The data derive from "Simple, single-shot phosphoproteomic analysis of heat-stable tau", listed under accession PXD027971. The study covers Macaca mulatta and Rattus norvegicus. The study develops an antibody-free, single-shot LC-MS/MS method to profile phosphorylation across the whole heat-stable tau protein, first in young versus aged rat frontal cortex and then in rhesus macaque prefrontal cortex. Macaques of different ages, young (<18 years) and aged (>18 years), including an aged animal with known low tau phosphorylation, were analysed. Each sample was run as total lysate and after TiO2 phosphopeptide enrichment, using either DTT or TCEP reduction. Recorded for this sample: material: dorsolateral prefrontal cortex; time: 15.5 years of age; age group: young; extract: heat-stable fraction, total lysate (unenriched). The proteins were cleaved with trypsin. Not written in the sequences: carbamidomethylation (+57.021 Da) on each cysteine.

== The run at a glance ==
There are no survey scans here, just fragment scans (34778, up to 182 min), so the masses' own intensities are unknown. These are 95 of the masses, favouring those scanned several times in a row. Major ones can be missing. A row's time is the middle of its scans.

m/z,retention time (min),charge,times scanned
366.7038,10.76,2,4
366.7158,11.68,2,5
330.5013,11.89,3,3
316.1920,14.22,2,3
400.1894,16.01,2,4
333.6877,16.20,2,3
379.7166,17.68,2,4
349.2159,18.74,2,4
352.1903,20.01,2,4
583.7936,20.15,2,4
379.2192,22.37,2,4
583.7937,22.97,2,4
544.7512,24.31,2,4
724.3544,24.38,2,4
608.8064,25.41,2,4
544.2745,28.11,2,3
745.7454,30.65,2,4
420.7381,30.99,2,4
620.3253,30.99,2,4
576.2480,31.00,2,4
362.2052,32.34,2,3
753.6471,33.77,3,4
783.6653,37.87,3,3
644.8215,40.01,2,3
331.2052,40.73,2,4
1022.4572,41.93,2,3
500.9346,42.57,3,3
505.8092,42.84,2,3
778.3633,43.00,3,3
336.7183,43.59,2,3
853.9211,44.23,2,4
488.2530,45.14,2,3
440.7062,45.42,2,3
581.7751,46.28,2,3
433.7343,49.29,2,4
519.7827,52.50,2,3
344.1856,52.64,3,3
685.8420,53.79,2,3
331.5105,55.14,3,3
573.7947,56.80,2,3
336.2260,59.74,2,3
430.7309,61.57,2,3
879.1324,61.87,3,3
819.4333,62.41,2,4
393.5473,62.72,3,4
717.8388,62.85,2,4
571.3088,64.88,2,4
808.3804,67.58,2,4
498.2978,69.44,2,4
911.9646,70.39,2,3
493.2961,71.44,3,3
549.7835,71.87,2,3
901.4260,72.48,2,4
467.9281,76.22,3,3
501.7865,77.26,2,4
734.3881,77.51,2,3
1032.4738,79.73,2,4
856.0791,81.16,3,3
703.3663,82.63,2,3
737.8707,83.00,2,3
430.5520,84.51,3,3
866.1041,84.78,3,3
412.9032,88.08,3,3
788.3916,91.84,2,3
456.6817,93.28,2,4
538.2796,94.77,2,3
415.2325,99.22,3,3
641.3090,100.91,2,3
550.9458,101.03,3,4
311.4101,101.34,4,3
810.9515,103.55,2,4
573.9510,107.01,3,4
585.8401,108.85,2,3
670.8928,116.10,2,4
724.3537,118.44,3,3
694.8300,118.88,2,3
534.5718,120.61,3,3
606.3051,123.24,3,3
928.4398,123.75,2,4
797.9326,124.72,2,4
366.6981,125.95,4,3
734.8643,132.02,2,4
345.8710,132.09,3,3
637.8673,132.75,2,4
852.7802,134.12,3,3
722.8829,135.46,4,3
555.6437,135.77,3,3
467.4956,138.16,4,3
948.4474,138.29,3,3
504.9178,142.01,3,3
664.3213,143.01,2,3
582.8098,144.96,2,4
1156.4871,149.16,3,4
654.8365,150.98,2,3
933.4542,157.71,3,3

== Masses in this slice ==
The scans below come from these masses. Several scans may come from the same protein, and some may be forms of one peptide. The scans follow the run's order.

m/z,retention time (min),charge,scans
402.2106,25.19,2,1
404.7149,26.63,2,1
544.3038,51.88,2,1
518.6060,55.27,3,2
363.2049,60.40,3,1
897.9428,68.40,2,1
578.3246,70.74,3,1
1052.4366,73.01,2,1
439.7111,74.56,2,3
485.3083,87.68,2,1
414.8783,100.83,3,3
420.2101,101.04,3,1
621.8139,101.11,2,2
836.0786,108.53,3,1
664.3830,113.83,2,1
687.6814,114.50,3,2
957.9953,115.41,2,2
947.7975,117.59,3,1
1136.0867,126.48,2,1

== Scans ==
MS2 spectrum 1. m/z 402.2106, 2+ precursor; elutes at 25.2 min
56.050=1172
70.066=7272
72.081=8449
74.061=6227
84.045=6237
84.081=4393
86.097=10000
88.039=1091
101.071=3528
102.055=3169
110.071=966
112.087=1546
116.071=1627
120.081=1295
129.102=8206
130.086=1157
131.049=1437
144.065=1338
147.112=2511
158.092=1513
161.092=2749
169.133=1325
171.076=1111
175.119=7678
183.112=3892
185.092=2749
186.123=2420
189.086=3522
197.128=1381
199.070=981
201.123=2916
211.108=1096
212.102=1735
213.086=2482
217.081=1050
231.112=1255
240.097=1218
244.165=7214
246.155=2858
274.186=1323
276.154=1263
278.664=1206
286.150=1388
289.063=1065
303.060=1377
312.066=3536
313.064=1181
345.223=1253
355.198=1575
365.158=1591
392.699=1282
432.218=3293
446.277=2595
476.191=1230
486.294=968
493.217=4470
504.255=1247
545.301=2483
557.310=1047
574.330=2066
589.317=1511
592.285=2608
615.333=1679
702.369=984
Interpreted peaks: 147.11 is y_1 +K; 244.17 is y_2 +P; 486.29 is y_4 +IE; 615.33 is y_5 +E; 702.37 is y_6 +S; 189.09 is b_2 +TS; 129.10 is y_1-H2O; 130.09 is y_1-NH3; 355.20 is y_3-H2O; 171.08 is b_2-H2O; 74.06 is a_1; 161.09 is a_2; 70.07 is Imm-P; 84.05 is Imm-E-H2O; 84.08 is Imm-K-NH3; 86.10 is Imm-L/I; 102.06 is Imm-E
Interpretation: TSEIEPK
Confidence in the match: very high, 99%
Protein: TP53-binding protein 1 (TP53BP1, H9EW55)

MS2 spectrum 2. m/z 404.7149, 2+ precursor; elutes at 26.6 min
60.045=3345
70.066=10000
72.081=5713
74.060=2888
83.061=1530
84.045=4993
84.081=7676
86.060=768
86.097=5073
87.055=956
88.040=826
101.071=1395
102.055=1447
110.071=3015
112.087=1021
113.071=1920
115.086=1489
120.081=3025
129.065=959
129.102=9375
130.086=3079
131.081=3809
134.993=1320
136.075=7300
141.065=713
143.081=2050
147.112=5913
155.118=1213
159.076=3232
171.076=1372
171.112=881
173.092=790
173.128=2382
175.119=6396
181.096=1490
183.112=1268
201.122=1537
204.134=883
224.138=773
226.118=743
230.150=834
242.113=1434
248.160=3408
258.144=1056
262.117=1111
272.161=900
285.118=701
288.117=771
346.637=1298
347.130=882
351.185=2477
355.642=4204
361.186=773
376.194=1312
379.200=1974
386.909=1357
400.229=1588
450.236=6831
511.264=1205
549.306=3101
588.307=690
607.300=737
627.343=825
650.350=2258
Interpreted peaks: 147.11 is y_1 +K; 248.16 is y_2 +T; 379.20 is y_3 +M; 450.24 is y_4 +A; 549.31 is y_5 +V; 650.35 is y_6 +T; 159.08 is b_2 +AS; 129.10 is y_1-H2O; 130.09 is y_1-NH3; 230.15 is y_2-H2O; 361.19 is y_3-H2O; 141.07 is b_2-H2O; 242.11 is b_3-H2O; 131.08 is a_2; 272.16 is internal TVA; 60.05 is Imm-S; 72.08 is Imm-V; 74.06 is Imm-T; 84.08 is Imm-K-NH3
Interpretation: ASTVAMTK
Confidence in the match: very high, 99%
Protein: Golgin A3 (EGK_04383, G7N6J1)

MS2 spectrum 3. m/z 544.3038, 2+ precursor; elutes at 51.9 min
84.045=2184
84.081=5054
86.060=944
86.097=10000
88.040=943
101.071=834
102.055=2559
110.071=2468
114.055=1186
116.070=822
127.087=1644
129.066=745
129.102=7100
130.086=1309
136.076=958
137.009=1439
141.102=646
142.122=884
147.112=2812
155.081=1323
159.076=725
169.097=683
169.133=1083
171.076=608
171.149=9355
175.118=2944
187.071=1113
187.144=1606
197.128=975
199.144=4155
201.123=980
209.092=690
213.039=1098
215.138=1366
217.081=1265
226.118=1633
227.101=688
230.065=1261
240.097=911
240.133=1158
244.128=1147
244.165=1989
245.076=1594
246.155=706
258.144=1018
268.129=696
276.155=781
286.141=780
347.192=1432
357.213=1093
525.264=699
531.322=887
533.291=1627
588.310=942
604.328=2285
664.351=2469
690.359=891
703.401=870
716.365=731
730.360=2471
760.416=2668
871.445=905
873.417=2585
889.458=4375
Interpreted peaks: 175.12 is y_1 +R; 533.29 is y_4 +ARM; 604.33 is y_5 +A; 703.40 is y_6 +V; 760.42 is y_7 +G; 889.46 is y_8 +E; 199.14 is b_2 +VV; 871.45 is y_8-H2O; 171.15 is a_2; 84.05 is Imm-E-H2O; 102.06 is Imm-E
Interpretation: VVEGVAARMR
Confidence in the match: moderate, 80%
Alternative assignments: other [very low, 20%]
Protein: AIG1-type G domain-containing protein (LOC100428304, A0A1D5R3T7), if the peptide is right

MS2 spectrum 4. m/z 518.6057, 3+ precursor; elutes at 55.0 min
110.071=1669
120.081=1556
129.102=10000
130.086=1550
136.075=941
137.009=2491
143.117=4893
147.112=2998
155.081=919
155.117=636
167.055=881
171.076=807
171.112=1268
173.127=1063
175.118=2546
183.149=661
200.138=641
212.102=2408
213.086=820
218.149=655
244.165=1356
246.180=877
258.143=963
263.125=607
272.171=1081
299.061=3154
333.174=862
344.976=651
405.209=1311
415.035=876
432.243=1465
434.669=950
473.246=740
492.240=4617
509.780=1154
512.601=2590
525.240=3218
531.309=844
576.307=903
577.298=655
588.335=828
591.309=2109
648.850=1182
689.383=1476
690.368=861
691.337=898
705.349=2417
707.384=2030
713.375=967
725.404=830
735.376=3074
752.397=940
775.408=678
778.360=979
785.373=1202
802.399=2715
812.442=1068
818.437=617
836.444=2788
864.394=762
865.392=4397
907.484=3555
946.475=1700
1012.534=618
Interpreted peaks: 175.12 is y_1 +R; 405.21 is y_3 +TE; 492.24 is y_4 +S; 591.31 is y_5 +V; 705.35 is y_6 +N; 802.40 is y_7 +P; 1012.53 is y_9 +PL; 648.85 is y_11 2+ +QR; 713.38 is y_12 2+ +E; 752.40 is b_6; 785.37 is y_7-NH3; 576.31 is y_10-NH3 2+; 525.24 is b_4-NH3; 263.13 is b_4-NH3 2+; 735.38 is b_6-NH3; 946.48 is b_8-NH3; 473.25 is b_8-H2O 2+; 512.60 is parent-H2O 3+
Interpretation: QEQRPLPNVSTER
Confidence in the match: very high, 99%
Protein: Chromosome 1 C1orf198 homolog (C1H1orf198, F6TLD1)

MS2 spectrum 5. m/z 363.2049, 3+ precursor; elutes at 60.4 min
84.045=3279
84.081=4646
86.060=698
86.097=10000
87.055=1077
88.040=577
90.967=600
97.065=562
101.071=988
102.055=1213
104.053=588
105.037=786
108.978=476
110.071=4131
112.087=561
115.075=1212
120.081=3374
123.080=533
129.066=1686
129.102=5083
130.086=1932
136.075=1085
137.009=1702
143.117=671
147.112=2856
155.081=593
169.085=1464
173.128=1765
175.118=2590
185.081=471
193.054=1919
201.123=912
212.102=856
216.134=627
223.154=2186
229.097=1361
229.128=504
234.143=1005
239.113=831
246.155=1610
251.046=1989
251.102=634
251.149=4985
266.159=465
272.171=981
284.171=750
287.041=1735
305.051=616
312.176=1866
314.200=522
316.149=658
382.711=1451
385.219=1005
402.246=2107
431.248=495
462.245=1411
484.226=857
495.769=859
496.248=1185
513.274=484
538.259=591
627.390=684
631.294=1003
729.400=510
Interpreted peaks: 147.11 is y_1 +K; 284.17 is y_2 +H; 385.22 is y_3 +T; 513.27 is y_4 +Q; 251.15 is b_2 +HL; 462.25 is b_4 +PN; 129.10 is y_1-H2O; 130.09 is y_1-NH3; 266.16 is y_2-H2O; 496.25 is y_4-NH3; 223.15 is a_2; 84.05 is Imm-Q-NH3; 84.08 is Imm-K-NH3; 86.10 is Imm-L/I; 87.06 is Imm-N; 101.07 is Imm-Q; 110.07 is Imm-H
Interpretation: HLPNLQTHK
Confidence in the match: high, 95%
Protein: TP53-binding protein 1 (TP53BP1, H9EW55)

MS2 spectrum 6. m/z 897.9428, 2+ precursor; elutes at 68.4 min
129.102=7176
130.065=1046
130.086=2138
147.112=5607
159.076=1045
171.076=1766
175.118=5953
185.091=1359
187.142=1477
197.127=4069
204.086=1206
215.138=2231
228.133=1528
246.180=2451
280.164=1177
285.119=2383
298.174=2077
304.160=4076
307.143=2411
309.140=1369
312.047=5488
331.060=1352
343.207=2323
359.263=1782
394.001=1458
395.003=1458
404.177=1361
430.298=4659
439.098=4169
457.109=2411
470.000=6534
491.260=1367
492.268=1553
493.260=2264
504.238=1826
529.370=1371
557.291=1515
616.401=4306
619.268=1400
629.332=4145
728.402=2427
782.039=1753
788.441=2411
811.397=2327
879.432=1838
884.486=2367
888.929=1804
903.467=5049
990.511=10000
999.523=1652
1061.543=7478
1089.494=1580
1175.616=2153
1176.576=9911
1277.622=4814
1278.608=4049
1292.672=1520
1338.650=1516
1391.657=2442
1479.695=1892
Interpreted peaks: 147.11 is y_1 +K; 246.18 is y_2 +V; 359.26 is y_3 +L; 430.30 is y_4 +A; 529.37 is y_5 +V; 616.40 is y_6 +S; 788.44 is y_8 +GD; 903.47 is y_9 +D; 990.51 is y_10 +S; 1061.54 is y_11 +A; 1176.58 is y_12 +D; 1277.62 is y_13 +T; 1391.66 is y_14 +N; 215.14 is b_2 +LT; 129.10 is y_1-H2O; 130.09 is y_1-NH3; 197.13 is b_2-H2O; 298.17 is b_3-H2O; 187.14 is a_2; 888.93 is parent-NH3 2+; 159.08 is internal AS; 404.18 is internal TTSN
Interpretation: LTTSNTDASDGDSVALVK picked at isotope +1
Confidence in the match: very high, 99%
Protein: Golgin B1 (EGK_11346, G7MKI7)

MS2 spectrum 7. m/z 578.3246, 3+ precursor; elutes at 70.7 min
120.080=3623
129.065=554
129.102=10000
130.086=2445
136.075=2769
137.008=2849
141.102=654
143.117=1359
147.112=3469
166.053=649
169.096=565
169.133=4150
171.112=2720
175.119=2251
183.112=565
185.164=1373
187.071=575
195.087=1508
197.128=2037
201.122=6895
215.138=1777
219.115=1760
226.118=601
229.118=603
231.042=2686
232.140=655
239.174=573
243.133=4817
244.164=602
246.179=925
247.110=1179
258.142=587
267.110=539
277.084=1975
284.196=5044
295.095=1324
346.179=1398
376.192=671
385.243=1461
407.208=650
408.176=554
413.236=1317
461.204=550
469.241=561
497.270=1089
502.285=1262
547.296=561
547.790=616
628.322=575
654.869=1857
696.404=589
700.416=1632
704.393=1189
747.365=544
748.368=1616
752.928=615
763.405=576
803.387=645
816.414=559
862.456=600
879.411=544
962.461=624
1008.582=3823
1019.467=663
Interpreted peaks: 147.11 is y_1 +K; 246.18 is y_2 +V; 696.40 is y_6; 1008.58 is y_9 +PSK; 654.87 is y_12 2+ +TAQ; 704.39 is y_13 2+ +V; 752.93 is y_14 2+ +P; 502.29 is y_14 3+; 229.12 is b_2 +DI; 129.10 is y_1-H2O; 130.09 is y_1-NH3; 201.12 is a_2; 497.27 is internal PVTAQ
Interpretation: DIPVTAQPSKDVHVVK
Confidence in the match: high, 90%
Protein: TP53-binding protein 1 (TP53BP1, H9EW55)

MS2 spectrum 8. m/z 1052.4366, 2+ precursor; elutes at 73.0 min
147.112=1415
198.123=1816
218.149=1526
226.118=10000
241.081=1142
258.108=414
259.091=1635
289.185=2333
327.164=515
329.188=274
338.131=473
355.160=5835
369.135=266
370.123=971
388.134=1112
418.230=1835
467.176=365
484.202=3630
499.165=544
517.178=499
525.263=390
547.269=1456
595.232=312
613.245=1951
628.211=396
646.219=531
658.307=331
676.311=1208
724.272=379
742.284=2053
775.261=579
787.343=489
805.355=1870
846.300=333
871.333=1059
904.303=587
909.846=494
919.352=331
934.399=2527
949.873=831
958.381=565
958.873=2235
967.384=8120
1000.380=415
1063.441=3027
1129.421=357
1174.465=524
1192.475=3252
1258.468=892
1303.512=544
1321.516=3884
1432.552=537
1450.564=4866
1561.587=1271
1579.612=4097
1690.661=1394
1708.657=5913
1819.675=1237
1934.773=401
Interpreted peaks: 147.11 is y_1 +K; 218.15 is y_2 +A; 289.19 is y_3 +A; 418.23 is y_4 +E; 547.27 is y_5 +E; 676.31 is y_6 +E; 805.36 is y_7 +E; 934.40 is y_8 +E; 1063.44 is y_9 +E; 1192.48 is y_10 +E; 1321.52 is y_11 +E; 1450.56 is y_12 +E; 1579.61 is y_13 +E; 1708.66 is y_14 +E; 967.38 is y_16 2+ +PQ; 525.26 is b_5; 658.31 is y_6-H2O; 787.34 is y_7-H2O; 1174.47 is y_10-H2O; 1303.51 is y_11-H2O; 1432.55 is y_12-H2O; 1561.59 is y_13-H2O; 1690.66 is y_14-H2O; 1819.68 is y_15-NH3; 909.85 is y_15-H2O 2+; 958.38 is y_16-H2O 2+; 958.87 is y_16-NH3 2+; 198.12 is internal PQ-CO; 226.12 is internal PQ; 241.08 is internal EE-H2O; 258.11 is internal QE; 259.09 is internal EE; 355.16 is internal PQE; 370.12 is internal EEE-H2O; 388.13 is internal EEE; 484.20 is internal PQEE; 517.18 is internal EEEE; 613.25 is internal PQEEE; 742.28 is internal PQEEEE
Interpretation: GLPQEEEEEEEEEEEAAK
Confidence in the match: very high, 99%
Protein: Heparin binding growth factor (HDGF, H9EWD6)

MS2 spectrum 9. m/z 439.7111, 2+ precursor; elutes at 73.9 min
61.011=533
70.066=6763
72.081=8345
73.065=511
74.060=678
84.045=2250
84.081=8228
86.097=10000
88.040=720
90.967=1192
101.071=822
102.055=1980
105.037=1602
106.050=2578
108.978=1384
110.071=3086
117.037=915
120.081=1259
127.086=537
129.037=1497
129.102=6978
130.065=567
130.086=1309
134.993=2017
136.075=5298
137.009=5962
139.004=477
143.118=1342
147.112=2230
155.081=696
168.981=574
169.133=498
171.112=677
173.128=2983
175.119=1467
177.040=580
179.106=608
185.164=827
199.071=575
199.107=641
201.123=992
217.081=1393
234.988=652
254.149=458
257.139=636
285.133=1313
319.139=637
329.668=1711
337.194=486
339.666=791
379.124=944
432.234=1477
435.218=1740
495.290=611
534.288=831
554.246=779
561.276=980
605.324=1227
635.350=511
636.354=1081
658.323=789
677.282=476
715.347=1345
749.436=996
Interpreted peaks: 175.12 is y_1 +R; 432.23 is y_3 +WA; 561.28 is y_4 +E; 658.32 is y_5 +P; 329.67 is y_5 2+; 715.35 is y_6 +G; 70.07 is Imm-P; 84.05 is Imm-E-H2O; 102.06 is Imm-E; 136.08 is Imm-Y
Interpretation: YGPEWAR
Confidence in the match: very high, 99%
Protein: Chromosome 1 C1orf198 homolog (C1H1orf198, F6TLD1)

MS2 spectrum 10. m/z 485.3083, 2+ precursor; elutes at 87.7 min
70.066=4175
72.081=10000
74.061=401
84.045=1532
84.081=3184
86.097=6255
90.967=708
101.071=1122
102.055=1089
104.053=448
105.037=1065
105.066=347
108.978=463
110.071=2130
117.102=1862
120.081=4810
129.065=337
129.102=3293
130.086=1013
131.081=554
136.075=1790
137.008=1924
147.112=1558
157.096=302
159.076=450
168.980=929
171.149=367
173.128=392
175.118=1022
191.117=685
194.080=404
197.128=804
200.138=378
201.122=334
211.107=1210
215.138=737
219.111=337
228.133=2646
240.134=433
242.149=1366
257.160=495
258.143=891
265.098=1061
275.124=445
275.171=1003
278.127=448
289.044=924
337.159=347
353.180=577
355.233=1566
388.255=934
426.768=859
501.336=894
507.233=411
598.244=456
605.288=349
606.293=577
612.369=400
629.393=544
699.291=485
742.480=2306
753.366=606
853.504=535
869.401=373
Interpreted peaks: 147.11 is y_1 +K; 275.17 is y_2 +Q; 388.26 is y_3 +L; 501.34 is y_4 +L; 629.39 is y_5 +Q; 742.48 is y_6 +L; 228.13 is b_2 +VQ; 129.10 is y_1-H2O; 130.09 is y_1-NH3; 257.16 is y_2-H2O; 258.14 is y_2-NH3; 612.37 is y_5-NH3; 853.50 is y_7-NH3; 211.11 is b_2-NH3; 200.14 is a_2; 355.23 is internal LQL; 72.08 is Imm-V; 84.05 is Imm-Q-NH3; 84.08 is Imm-K-NH3; 86.10 is Imm-L/I; 101.07 is Imm-Q
Interpretation: VQLQLLQK
Confidence in the match: very high, 99%
Protein: Golgin A3 (EGK_04383, G7N6J1)

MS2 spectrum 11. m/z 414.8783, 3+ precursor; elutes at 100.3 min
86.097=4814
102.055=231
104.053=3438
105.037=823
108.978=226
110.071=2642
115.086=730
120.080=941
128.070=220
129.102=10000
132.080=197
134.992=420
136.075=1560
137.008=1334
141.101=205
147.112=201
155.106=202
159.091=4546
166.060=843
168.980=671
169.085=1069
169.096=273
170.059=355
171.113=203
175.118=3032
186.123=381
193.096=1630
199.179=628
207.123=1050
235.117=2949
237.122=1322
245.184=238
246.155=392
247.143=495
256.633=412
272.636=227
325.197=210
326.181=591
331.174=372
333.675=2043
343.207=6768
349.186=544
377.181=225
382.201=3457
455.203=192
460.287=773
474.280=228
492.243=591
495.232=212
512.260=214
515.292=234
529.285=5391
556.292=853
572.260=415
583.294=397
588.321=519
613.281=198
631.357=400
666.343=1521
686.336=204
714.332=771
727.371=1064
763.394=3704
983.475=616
Interpreted peaks: 175.12 is y_1 +R; 246.16 is y_2 +A; 343.21 is y_3 +P; 529.29 is y_4 +W; 666.34 is y_5 +H; 333.68 is y_5 2+; 763.39 is y_6 +P; 382.20 is y_6 2+; 983.48 is y_8 +GY; 492.24 is y_8 2+; 556.29 is y_9 2+ +K; 714.33 is b_6; 325.20 is y_3-H2O; 326.18 is y_3-NH3; 512.26 is y_4-NH3; 256.63 is y_4-NH3 2+; 686.34 is a_6; 141.10 is internal PA-CO; 169.10 is internal PA; 186.12 is internal KG; 207.12 is internal PH-CO; 235.12 is internal PH; 349.19 is internal KGY; 455.20 is internal GYPH; 104.05 is Imm-M; 110.07 is Imm-H; 136.08 is Imm-Y; 159.09 is Imm-W
Interpretation: MKGYPHWPAR
Confidence in the match: very high, 99%
Protein: Heparin binding growth factor (HDGF, H9EWD6) (or a close relative)

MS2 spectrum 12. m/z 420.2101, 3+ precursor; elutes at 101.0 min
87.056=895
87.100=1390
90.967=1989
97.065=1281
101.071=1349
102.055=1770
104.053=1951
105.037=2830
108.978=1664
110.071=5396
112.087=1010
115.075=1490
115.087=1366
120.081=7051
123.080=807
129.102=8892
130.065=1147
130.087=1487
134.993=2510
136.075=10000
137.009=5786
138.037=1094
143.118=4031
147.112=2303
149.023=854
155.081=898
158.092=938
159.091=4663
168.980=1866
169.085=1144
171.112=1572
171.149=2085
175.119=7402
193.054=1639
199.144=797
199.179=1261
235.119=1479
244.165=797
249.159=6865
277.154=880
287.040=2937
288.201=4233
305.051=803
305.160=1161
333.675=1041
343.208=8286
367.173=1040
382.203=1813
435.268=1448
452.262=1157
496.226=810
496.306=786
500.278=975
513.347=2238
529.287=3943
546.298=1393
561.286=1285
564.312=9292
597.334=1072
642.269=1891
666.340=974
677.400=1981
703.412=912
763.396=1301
Compared with scan 11, the neutral mass is about 16.00 Da heavier. Shared peaks include that scan's y_1, y_3, y_4, y_5, y_5 2+, y_6 and y_6 2+.
Interpreted peaks: 175.12 is y_1 +R; 343.21 is y_3 +PA; 529.29 is y_4 +W; 666.34 is y_5 +H; 333.68 is y_5 2+; 763.40 is y_6 +P; 382.20 is y_6 2+; 496.23 is b_4; 158.09 is y_1-NH3; 305.16 is a_3; 104.05 is Imm-M; 110.07 is Imm-H; 112.09 is Imm-R-NH3; 136.08 is Imm-Y; 159.09 is Imm-W
Interpretation: M(ox)KGYPHWPAR
Confidence in the match: very high, 99%
Protein: Heparin binding growth factor (HDGF, H9EWD6) (or a close relative)

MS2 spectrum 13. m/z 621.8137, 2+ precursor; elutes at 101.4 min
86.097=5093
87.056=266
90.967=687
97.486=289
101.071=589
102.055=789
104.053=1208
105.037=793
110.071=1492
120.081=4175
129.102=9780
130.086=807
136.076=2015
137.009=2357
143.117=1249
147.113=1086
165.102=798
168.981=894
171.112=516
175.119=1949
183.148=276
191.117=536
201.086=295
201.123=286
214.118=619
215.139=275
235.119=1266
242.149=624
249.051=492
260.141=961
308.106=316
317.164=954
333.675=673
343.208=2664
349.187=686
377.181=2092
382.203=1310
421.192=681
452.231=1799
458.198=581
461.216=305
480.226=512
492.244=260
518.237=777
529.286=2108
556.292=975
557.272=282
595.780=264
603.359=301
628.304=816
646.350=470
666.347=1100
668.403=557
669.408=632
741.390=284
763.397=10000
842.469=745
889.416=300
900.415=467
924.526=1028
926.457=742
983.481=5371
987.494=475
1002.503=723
The same neutral mass as scan 11, at another charge. The peaks in common include that scan's y_4, y_5, y_5 2+, y_6, y_6 2+, y_8, y_8 2+ and y_9 2+.
Interpreted peaks: 175.12 is y_1 +R; 343.21 is y_3 +PA; 529.29 is y_4 +W; 666.35 is y_5 +H; 333.68 is y_5 2+; 763.40 is y_6 +P; 382.20 is y_6 2+; 926.46 is y_7 +Y; 983.48 is y_8 +G; 492.24 is y_8 2+; 556.29 is y_9 2+ +K; 260.14 is b_2 +MK; 317.16 is b_3 +G; 480.23 is b_4 +Y; 900.42 is b_7 +PHW; 452.23 is a_4; 235.12 is internal PH; 349.19 is internal KGY; 104.05 is Imm-M; 110.07 is Imm-H; 136.08 is Imm-Y
Interpretation: MKGYPHWPAR
Confidence in the match: very high, 99%
Protein: Heparin binding growth factor (HDGF, H9EWD6) (or a close relative)

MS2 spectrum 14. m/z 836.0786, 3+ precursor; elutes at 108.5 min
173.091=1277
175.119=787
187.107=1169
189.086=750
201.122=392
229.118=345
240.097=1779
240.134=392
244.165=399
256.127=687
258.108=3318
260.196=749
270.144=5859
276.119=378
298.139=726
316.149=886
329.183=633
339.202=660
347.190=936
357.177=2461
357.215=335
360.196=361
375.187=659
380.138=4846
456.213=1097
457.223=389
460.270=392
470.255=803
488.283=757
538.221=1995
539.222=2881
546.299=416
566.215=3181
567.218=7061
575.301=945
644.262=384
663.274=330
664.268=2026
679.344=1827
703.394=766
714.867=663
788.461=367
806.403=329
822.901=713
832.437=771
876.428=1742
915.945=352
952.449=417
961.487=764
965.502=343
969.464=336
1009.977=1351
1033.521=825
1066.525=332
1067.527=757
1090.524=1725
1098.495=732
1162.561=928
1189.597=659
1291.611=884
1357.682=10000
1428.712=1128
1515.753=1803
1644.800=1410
Interpreted peaks: 260.20 is y_2 +LK; 575.30 is y_5 +GEE; 703.39 is y_6 +K; 832.44 is y_7 +E; 961.49 is y_8 +E; 1090.52 is y_9 +E; 1189.60 is y_10 +V; 1357.68 is y_12 +PA; 679.34 is y_12 2+; 1428.71 is y_13 +A; 714.87 is y_13 2+; 1515.75 is y_14 +S; 1644.80 is y_15 +E; 822.90 is y_15 2+; 915.95 is y_17 2+ +SV; 1009.98 is y_19 2+ +GM; 1066.53 is y_20 2+ +L; 189.09 is b_2 +TS; 276.12 is b_3 +S; 375.19 is b_4 +V; 258.11 is b_3-H2O; 357.18 is b_4-H2O; 470.26 is b_5-H2O; 347.19 is a_4; 187.11 is internal SV; 201.12 is internal VE-CO; 229.12 is internal VE; 240.13 is internal APA; 256.13 is internal SAP; 298.14 is internal SVE-H2O; 316.15 is internal SVE; 339.20 is internal APAV; 357.22 is internal SVLG
Interpretation: TSSVLGMSVESAPAVEEEKGEELK
Confidence in the match: very high, 99%
Protein: TP53-binding protein 1 (TP53BP1, H9EW55)

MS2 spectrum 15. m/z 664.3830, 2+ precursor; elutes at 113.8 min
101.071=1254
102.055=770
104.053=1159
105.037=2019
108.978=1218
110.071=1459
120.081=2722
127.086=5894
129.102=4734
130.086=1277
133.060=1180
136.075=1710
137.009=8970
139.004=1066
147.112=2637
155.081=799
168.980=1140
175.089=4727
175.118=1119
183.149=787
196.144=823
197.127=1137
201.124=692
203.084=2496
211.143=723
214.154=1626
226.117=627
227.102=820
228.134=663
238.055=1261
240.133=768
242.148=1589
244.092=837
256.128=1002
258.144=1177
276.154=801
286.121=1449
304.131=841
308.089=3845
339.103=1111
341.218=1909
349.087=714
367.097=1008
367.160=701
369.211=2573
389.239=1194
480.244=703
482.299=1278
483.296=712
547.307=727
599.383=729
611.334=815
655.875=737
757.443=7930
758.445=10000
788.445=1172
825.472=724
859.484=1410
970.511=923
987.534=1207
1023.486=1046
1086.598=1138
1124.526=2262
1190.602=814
Interpreted peaks: 147.11 is y_1 +K; 276.15 is y_2 +E; 389.24 is y_3 +L; 547.31 is y_5 +AS; 788.45 is y_7 +LQ; 859.48 is y_8 +A; 987.53 is y_9 +Q; 1086.60 is y_10 +V; 242.15 is b_2 +QL; 341.22 is b_3 +V; 129.10 is y_1-H2O; 130.09 is y_1-NH3; 258.14 is y_2-H2O; 970.51 is y_9-NH3; 101.07 is a_1; 214.15 is a_2; 655.88 is parent-NH3 2+; 102.06 is Imm-E
Interpretation: QLVQALQASLEK
Confidence in the match: very high, 99%
Protein: Golgin A3 (EGK_04383, G7N6J1)

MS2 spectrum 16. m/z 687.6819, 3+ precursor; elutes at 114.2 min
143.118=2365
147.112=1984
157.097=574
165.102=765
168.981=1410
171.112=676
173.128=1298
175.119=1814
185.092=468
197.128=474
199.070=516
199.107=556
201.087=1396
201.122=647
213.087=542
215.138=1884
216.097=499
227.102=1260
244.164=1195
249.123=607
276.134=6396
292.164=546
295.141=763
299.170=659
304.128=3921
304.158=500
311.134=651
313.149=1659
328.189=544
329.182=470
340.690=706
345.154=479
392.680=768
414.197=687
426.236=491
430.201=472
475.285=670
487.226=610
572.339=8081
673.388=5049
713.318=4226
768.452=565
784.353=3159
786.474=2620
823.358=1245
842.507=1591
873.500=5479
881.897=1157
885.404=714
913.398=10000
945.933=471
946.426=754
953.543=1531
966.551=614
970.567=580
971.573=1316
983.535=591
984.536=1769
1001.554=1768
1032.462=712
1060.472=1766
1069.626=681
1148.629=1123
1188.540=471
Interpreted peaks: 147.11 is y_1 +K; 475.29 is y_4 +SQI; 572.34 is y_5 +P; 673.39 is y_6 +T; 786.47 is y_7 +L; 873.50 is y_8 +S; 1001.55 is y_9 +Q; 1148.63 is y_10 +F; 430.20 is b_4; 487.23 is b_5 +G; 713.32 is b_7 +PE; 784.35 is b_8 +A; 392.68 is b_8 2+; 913.40 is b_9 +E; 1060.47 is b_10 +F; 1188.54 is b_11 +Q; 328.19 is y_6-H2O 2+; 768.45 is y_7-H2O; 983.54 is y_9-H2O; 984.54 is y_9-NH3; 885.40 is a_9; 157.10 is internal PS-CO; 171.11 is internal TP-CO; 173.13 is internal SL-CO; 185.09 is internal PS; 197.13 is internal LT-H2O; 199.11 is internal TP; 201.09 is internal EA; 201.12 is internal SL; 215.14 is internal LT; 216.10 is internal QS; 227.10 is internal PE; 276.13 is internal FQ; 295.14 is internal PSQ-H2O; 313.15 is internal PSQ; 329.18 is internal QSL; 414.20 is internal TPSQ; 426.24 is internal PSQI
Interpretation: SRGEGPEAEFQSLTPSQIK
Confidence in the match: very high, 99%
Protein: Chromosome 1 C1orf198 homolog (C1H1orf198, F6TLD1)

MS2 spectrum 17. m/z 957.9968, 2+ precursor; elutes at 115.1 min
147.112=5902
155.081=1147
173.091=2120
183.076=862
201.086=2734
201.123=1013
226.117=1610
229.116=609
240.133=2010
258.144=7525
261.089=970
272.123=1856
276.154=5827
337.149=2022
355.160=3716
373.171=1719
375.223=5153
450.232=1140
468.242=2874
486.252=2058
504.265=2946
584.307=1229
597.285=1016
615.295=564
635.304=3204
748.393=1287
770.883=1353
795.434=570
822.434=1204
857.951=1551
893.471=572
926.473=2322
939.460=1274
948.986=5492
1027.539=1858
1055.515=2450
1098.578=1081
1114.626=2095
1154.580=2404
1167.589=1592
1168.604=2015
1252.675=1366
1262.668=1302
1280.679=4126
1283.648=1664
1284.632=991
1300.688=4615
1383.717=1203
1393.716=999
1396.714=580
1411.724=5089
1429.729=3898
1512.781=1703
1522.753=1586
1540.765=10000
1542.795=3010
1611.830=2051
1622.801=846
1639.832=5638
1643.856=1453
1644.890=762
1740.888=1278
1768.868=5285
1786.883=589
Interpreted peaks: 147.11 is y_1 +K; 276.15 is y_2 +E; 375.22 is y_3 +V; 504.27 is y_4 +E; 635.30 is y_5 +M; 748.39 is y_6 +L; 1114.63 is y_9 +RPL; 1300.69 is y_11 +GE; 1429.73 is y_12 +E; 1643.86 is y_14 +TL; 822.43 is y_14 2+; 857.95 is y_15 2+ +A; 893.47 is y_16 2+ +A; 201.09 is b_2 +EA; 272.12 is b_3 +A; 373.17 is b_4 +T; 486.25 is b_5 +L; 615.30 is b_6 +E; 1167.59 is b_11; 584.31 is b_11 2+; 1280.68 is b_12 +L; 1411.72 is b_13 +M; 1540.77 is b_14 +E; 770.88 is b_14 2+; 1639.83 is b_15 +V; 1768.87 is b_16 +E; 258.14 is y_2-H2O; 183.08 is b_2-H2O; 355.16 is b_4-H2O; 468.24 is b_5-H2O; 597.29 is b_6-H2O; 1262.67 is b_12-H2O; 1393.72 is b_13-H2O; 1522.75 is b_14-H2O; 1622.80 is b_15-NH3; 173.09 is a_2; 1383.72 is a_13; 1611.83 is a_15; 1740.89 is a_16; 948.99 is parent-H2O 2+; 201.12 is internal EV-CO; 229.12 is internal EV; 261.09 is internal ME
Interpretation: EAATLEGERPLLMEVEK
Confidence in the match: very high, 99%
Protein: Heparin binding growth factor (HDGF, H9EWD6)

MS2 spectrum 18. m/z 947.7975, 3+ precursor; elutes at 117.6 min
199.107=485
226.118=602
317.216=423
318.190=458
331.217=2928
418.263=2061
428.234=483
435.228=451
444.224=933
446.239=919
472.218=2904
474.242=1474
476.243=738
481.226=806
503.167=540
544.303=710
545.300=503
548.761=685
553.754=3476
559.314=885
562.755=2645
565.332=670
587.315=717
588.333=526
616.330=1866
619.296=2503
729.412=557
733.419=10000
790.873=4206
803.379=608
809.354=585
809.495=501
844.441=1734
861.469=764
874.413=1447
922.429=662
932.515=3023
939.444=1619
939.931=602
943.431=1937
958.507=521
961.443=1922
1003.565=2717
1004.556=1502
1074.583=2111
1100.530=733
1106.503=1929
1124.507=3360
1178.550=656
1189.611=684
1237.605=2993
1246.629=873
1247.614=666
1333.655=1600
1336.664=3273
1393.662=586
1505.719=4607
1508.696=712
Interpreted peaks: 317.22 is y_3 +GIK; 418.26 is y_4 +T; 565.33 is y_5 +F; 733.42 is y_7 +PA; 861.47 is y_8 +Q; 932.52 is y_9 +A; 1003.57 is y_10 +A; 1074.58 is y_11 +A; 1189.61 is y_12 +D; 1246.63 is y_13 +G; 1333.66 is y_14 +S; 1505.72 is y_16 +GD; 544.30 is b_5; 803.38 is b_8 +SGD; 874.41 is b_9 +A; 961.44 is b_10 +S; 481.23 is b_10 2+; 1124.51 is b_11 +Y; 562.76 is b_11 2+; 1237.61 is b_12 +L; 619.30 is b_12 2+; 1336.66 is b_13 +V; 1393.66 is b_14 +G; 1508.70 is b_15 +D; 844.44 is y_8-NH3; 318.19 is b_3-H2O; 943.43 is b_10-H2O; 472.22 is b_10-H2O 2+; 1106.50 is b_11-H2O; 553.75 is b_11-H2O 2+; 226.12 is internal QP; 444.22 is internal QPAF; 587.32 is internal PAFTGI
Interpretation: HVVHASGDASYLVGDSGDAAAQPAFTGIK
Confidence in the match: moderate, 75%
Alternative assignments: other [very low, 25%]

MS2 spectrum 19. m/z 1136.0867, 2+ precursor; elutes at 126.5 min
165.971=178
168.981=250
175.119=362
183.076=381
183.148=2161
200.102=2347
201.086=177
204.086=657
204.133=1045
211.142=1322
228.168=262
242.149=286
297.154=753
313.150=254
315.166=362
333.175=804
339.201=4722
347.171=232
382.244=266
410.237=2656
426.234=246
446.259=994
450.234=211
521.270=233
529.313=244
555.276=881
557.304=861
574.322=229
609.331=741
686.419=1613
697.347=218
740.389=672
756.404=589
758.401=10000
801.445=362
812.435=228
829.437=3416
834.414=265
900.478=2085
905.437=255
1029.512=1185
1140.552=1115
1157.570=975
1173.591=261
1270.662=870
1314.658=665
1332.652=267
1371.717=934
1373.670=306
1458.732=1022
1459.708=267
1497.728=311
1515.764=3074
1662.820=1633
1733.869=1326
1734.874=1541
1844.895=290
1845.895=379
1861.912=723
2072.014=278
Interpreted peaks: 204.13 is y_2 +GK; 333.18 is y_3 +E; 446.26 is y_4 +L; 574.32 is y_5 +Q; 758.40 is y_7 +PS; 829.44 is y_8 +A; 900.48 is y_9 +A; 1029.51 is y_10 +E; 1157.57 is y_11 +Q; 1270.66 is y_12 +L; 1458.73 is y_14 +ST; 1515.76 is y_15 +G; 1662.82 is y_16 +F; 1733.87 is y_17 +A; 1861.91 is y_18 +Q; 200.10 is b_2 +AQ; 297.15 is b_3 +P; 410.24 is b_4 +I; 609.33 is b_6 +QA; 756.40 is b_7 +F; 315.17 is y_3-H2O; 740.39 is y_7-H2O; 1140.55 is y_11-NH3; 1497.73 is y_15-H2O; 1844.90 is y_18-NH3; 183.08 is b_2-NH3; 521.27 is b_5-NH3; 382.24 is a_4; 183.15 is internal PI-CO; 201.09 is internal EA; 211.14 is internal PI; 242.15 is internal IQ; 313.15 is internal PSQ; 339.20 is internal QPI; 347.17 is internal QAF; 426.23 is internal PSQL; 555.28 is internal PSQLE; 557.30 is internal PIQAF; 1734.87 is y_17 isotope; 1845.90 is y_18-NH3 isotope
Interpretation: AQPIQAFGSTLQEAAPSQLEGK
Confidence in the match: very high, 99%
Protein: a variant or close relative of Chromosome 1 C1orf198 homolog (C1H1orf198, F6TLD1)

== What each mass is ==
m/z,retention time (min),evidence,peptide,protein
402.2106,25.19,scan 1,TSEIEPK,TP53BP1
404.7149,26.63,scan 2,ASTVAMTK,Golgin A3 (G7N6J1)
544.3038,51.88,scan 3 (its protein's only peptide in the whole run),VVEGVAARMR (uncertain),"AIG1-type G domain-containing protein (A0A1D5R3T7), if the peptide is right (rests on one peptide)"
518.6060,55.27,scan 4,QEQRPLPNVSTER,C1H1orf198
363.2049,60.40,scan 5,HLPNLQTHK,TP53BP1
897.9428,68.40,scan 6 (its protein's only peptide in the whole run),LTTSNTDASDGDSVALVK picked at isotope +1,Golgin B1 (G7MKI7) (rests on one peptide)
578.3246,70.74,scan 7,DIPVTAQPSKDVHVVK,TP53BP1
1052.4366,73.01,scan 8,GLPQEEEEEEEEEEEAAK,HDGF
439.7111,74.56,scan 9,YGPEWAR,C1H1orf198
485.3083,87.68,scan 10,VQLQLLQK,Golgin A3 (G7N6J1)
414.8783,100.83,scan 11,MKGYPHWPAR,HDGF (or a close relative)
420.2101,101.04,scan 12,M(ox)KGYPHWPAR,HDGF (or a close relative)
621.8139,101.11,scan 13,MKGYPHWPAR,HDGF (or a close relative)
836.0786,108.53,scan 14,TSSVLGMSVESAPAVEEEKGEELK,TP53BP1
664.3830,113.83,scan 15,QLVQALQASLEK,Golgin A3 (G7N6J1)
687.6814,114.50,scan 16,SRGEGPEAEFQSLTPSQIK,C1H1orf198
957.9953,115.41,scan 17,EAATLEGERPLLMEVEK,HDGF
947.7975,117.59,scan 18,HVVHASGDASYLVGDSGDAAAQPAFTGIK (uncertain),-
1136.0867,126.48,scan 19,AQPIQAFGSTLQEAAPSQLEGK,a variant or close relative of C1H1orf198

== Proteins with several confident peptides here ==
- Scans 1, 5, 7 and 14: 4 peptides of TP53-binding protein 1 (TP53BP1, H9EW55). These scans cover residues 51-59, 122-145, 240-255 and 497-503 of its 1977 residues.
- Scans 2, 10 and 15: 3 peptides of Golgin A3 (EGK_04383, G7N6J1). These scans cover residues 201-208, 1172-1183 and 1263-1270 of its 1498 residues.
- Scans 4, 9, 16 and 19: 4 peptides of Chromosome 1 C1orf198 homolog (C1H1orf198, F6TLD1) or of its close relatives.
- Scans 8, 11, 12, 13 and 17: 3 peptides of Heparin binding growth factor (HDGF, H9EWD6). These scans cover residues 20-29, 181-197 and 209-226 of its 240 residues. 1 of the peptides could also come from a close relative.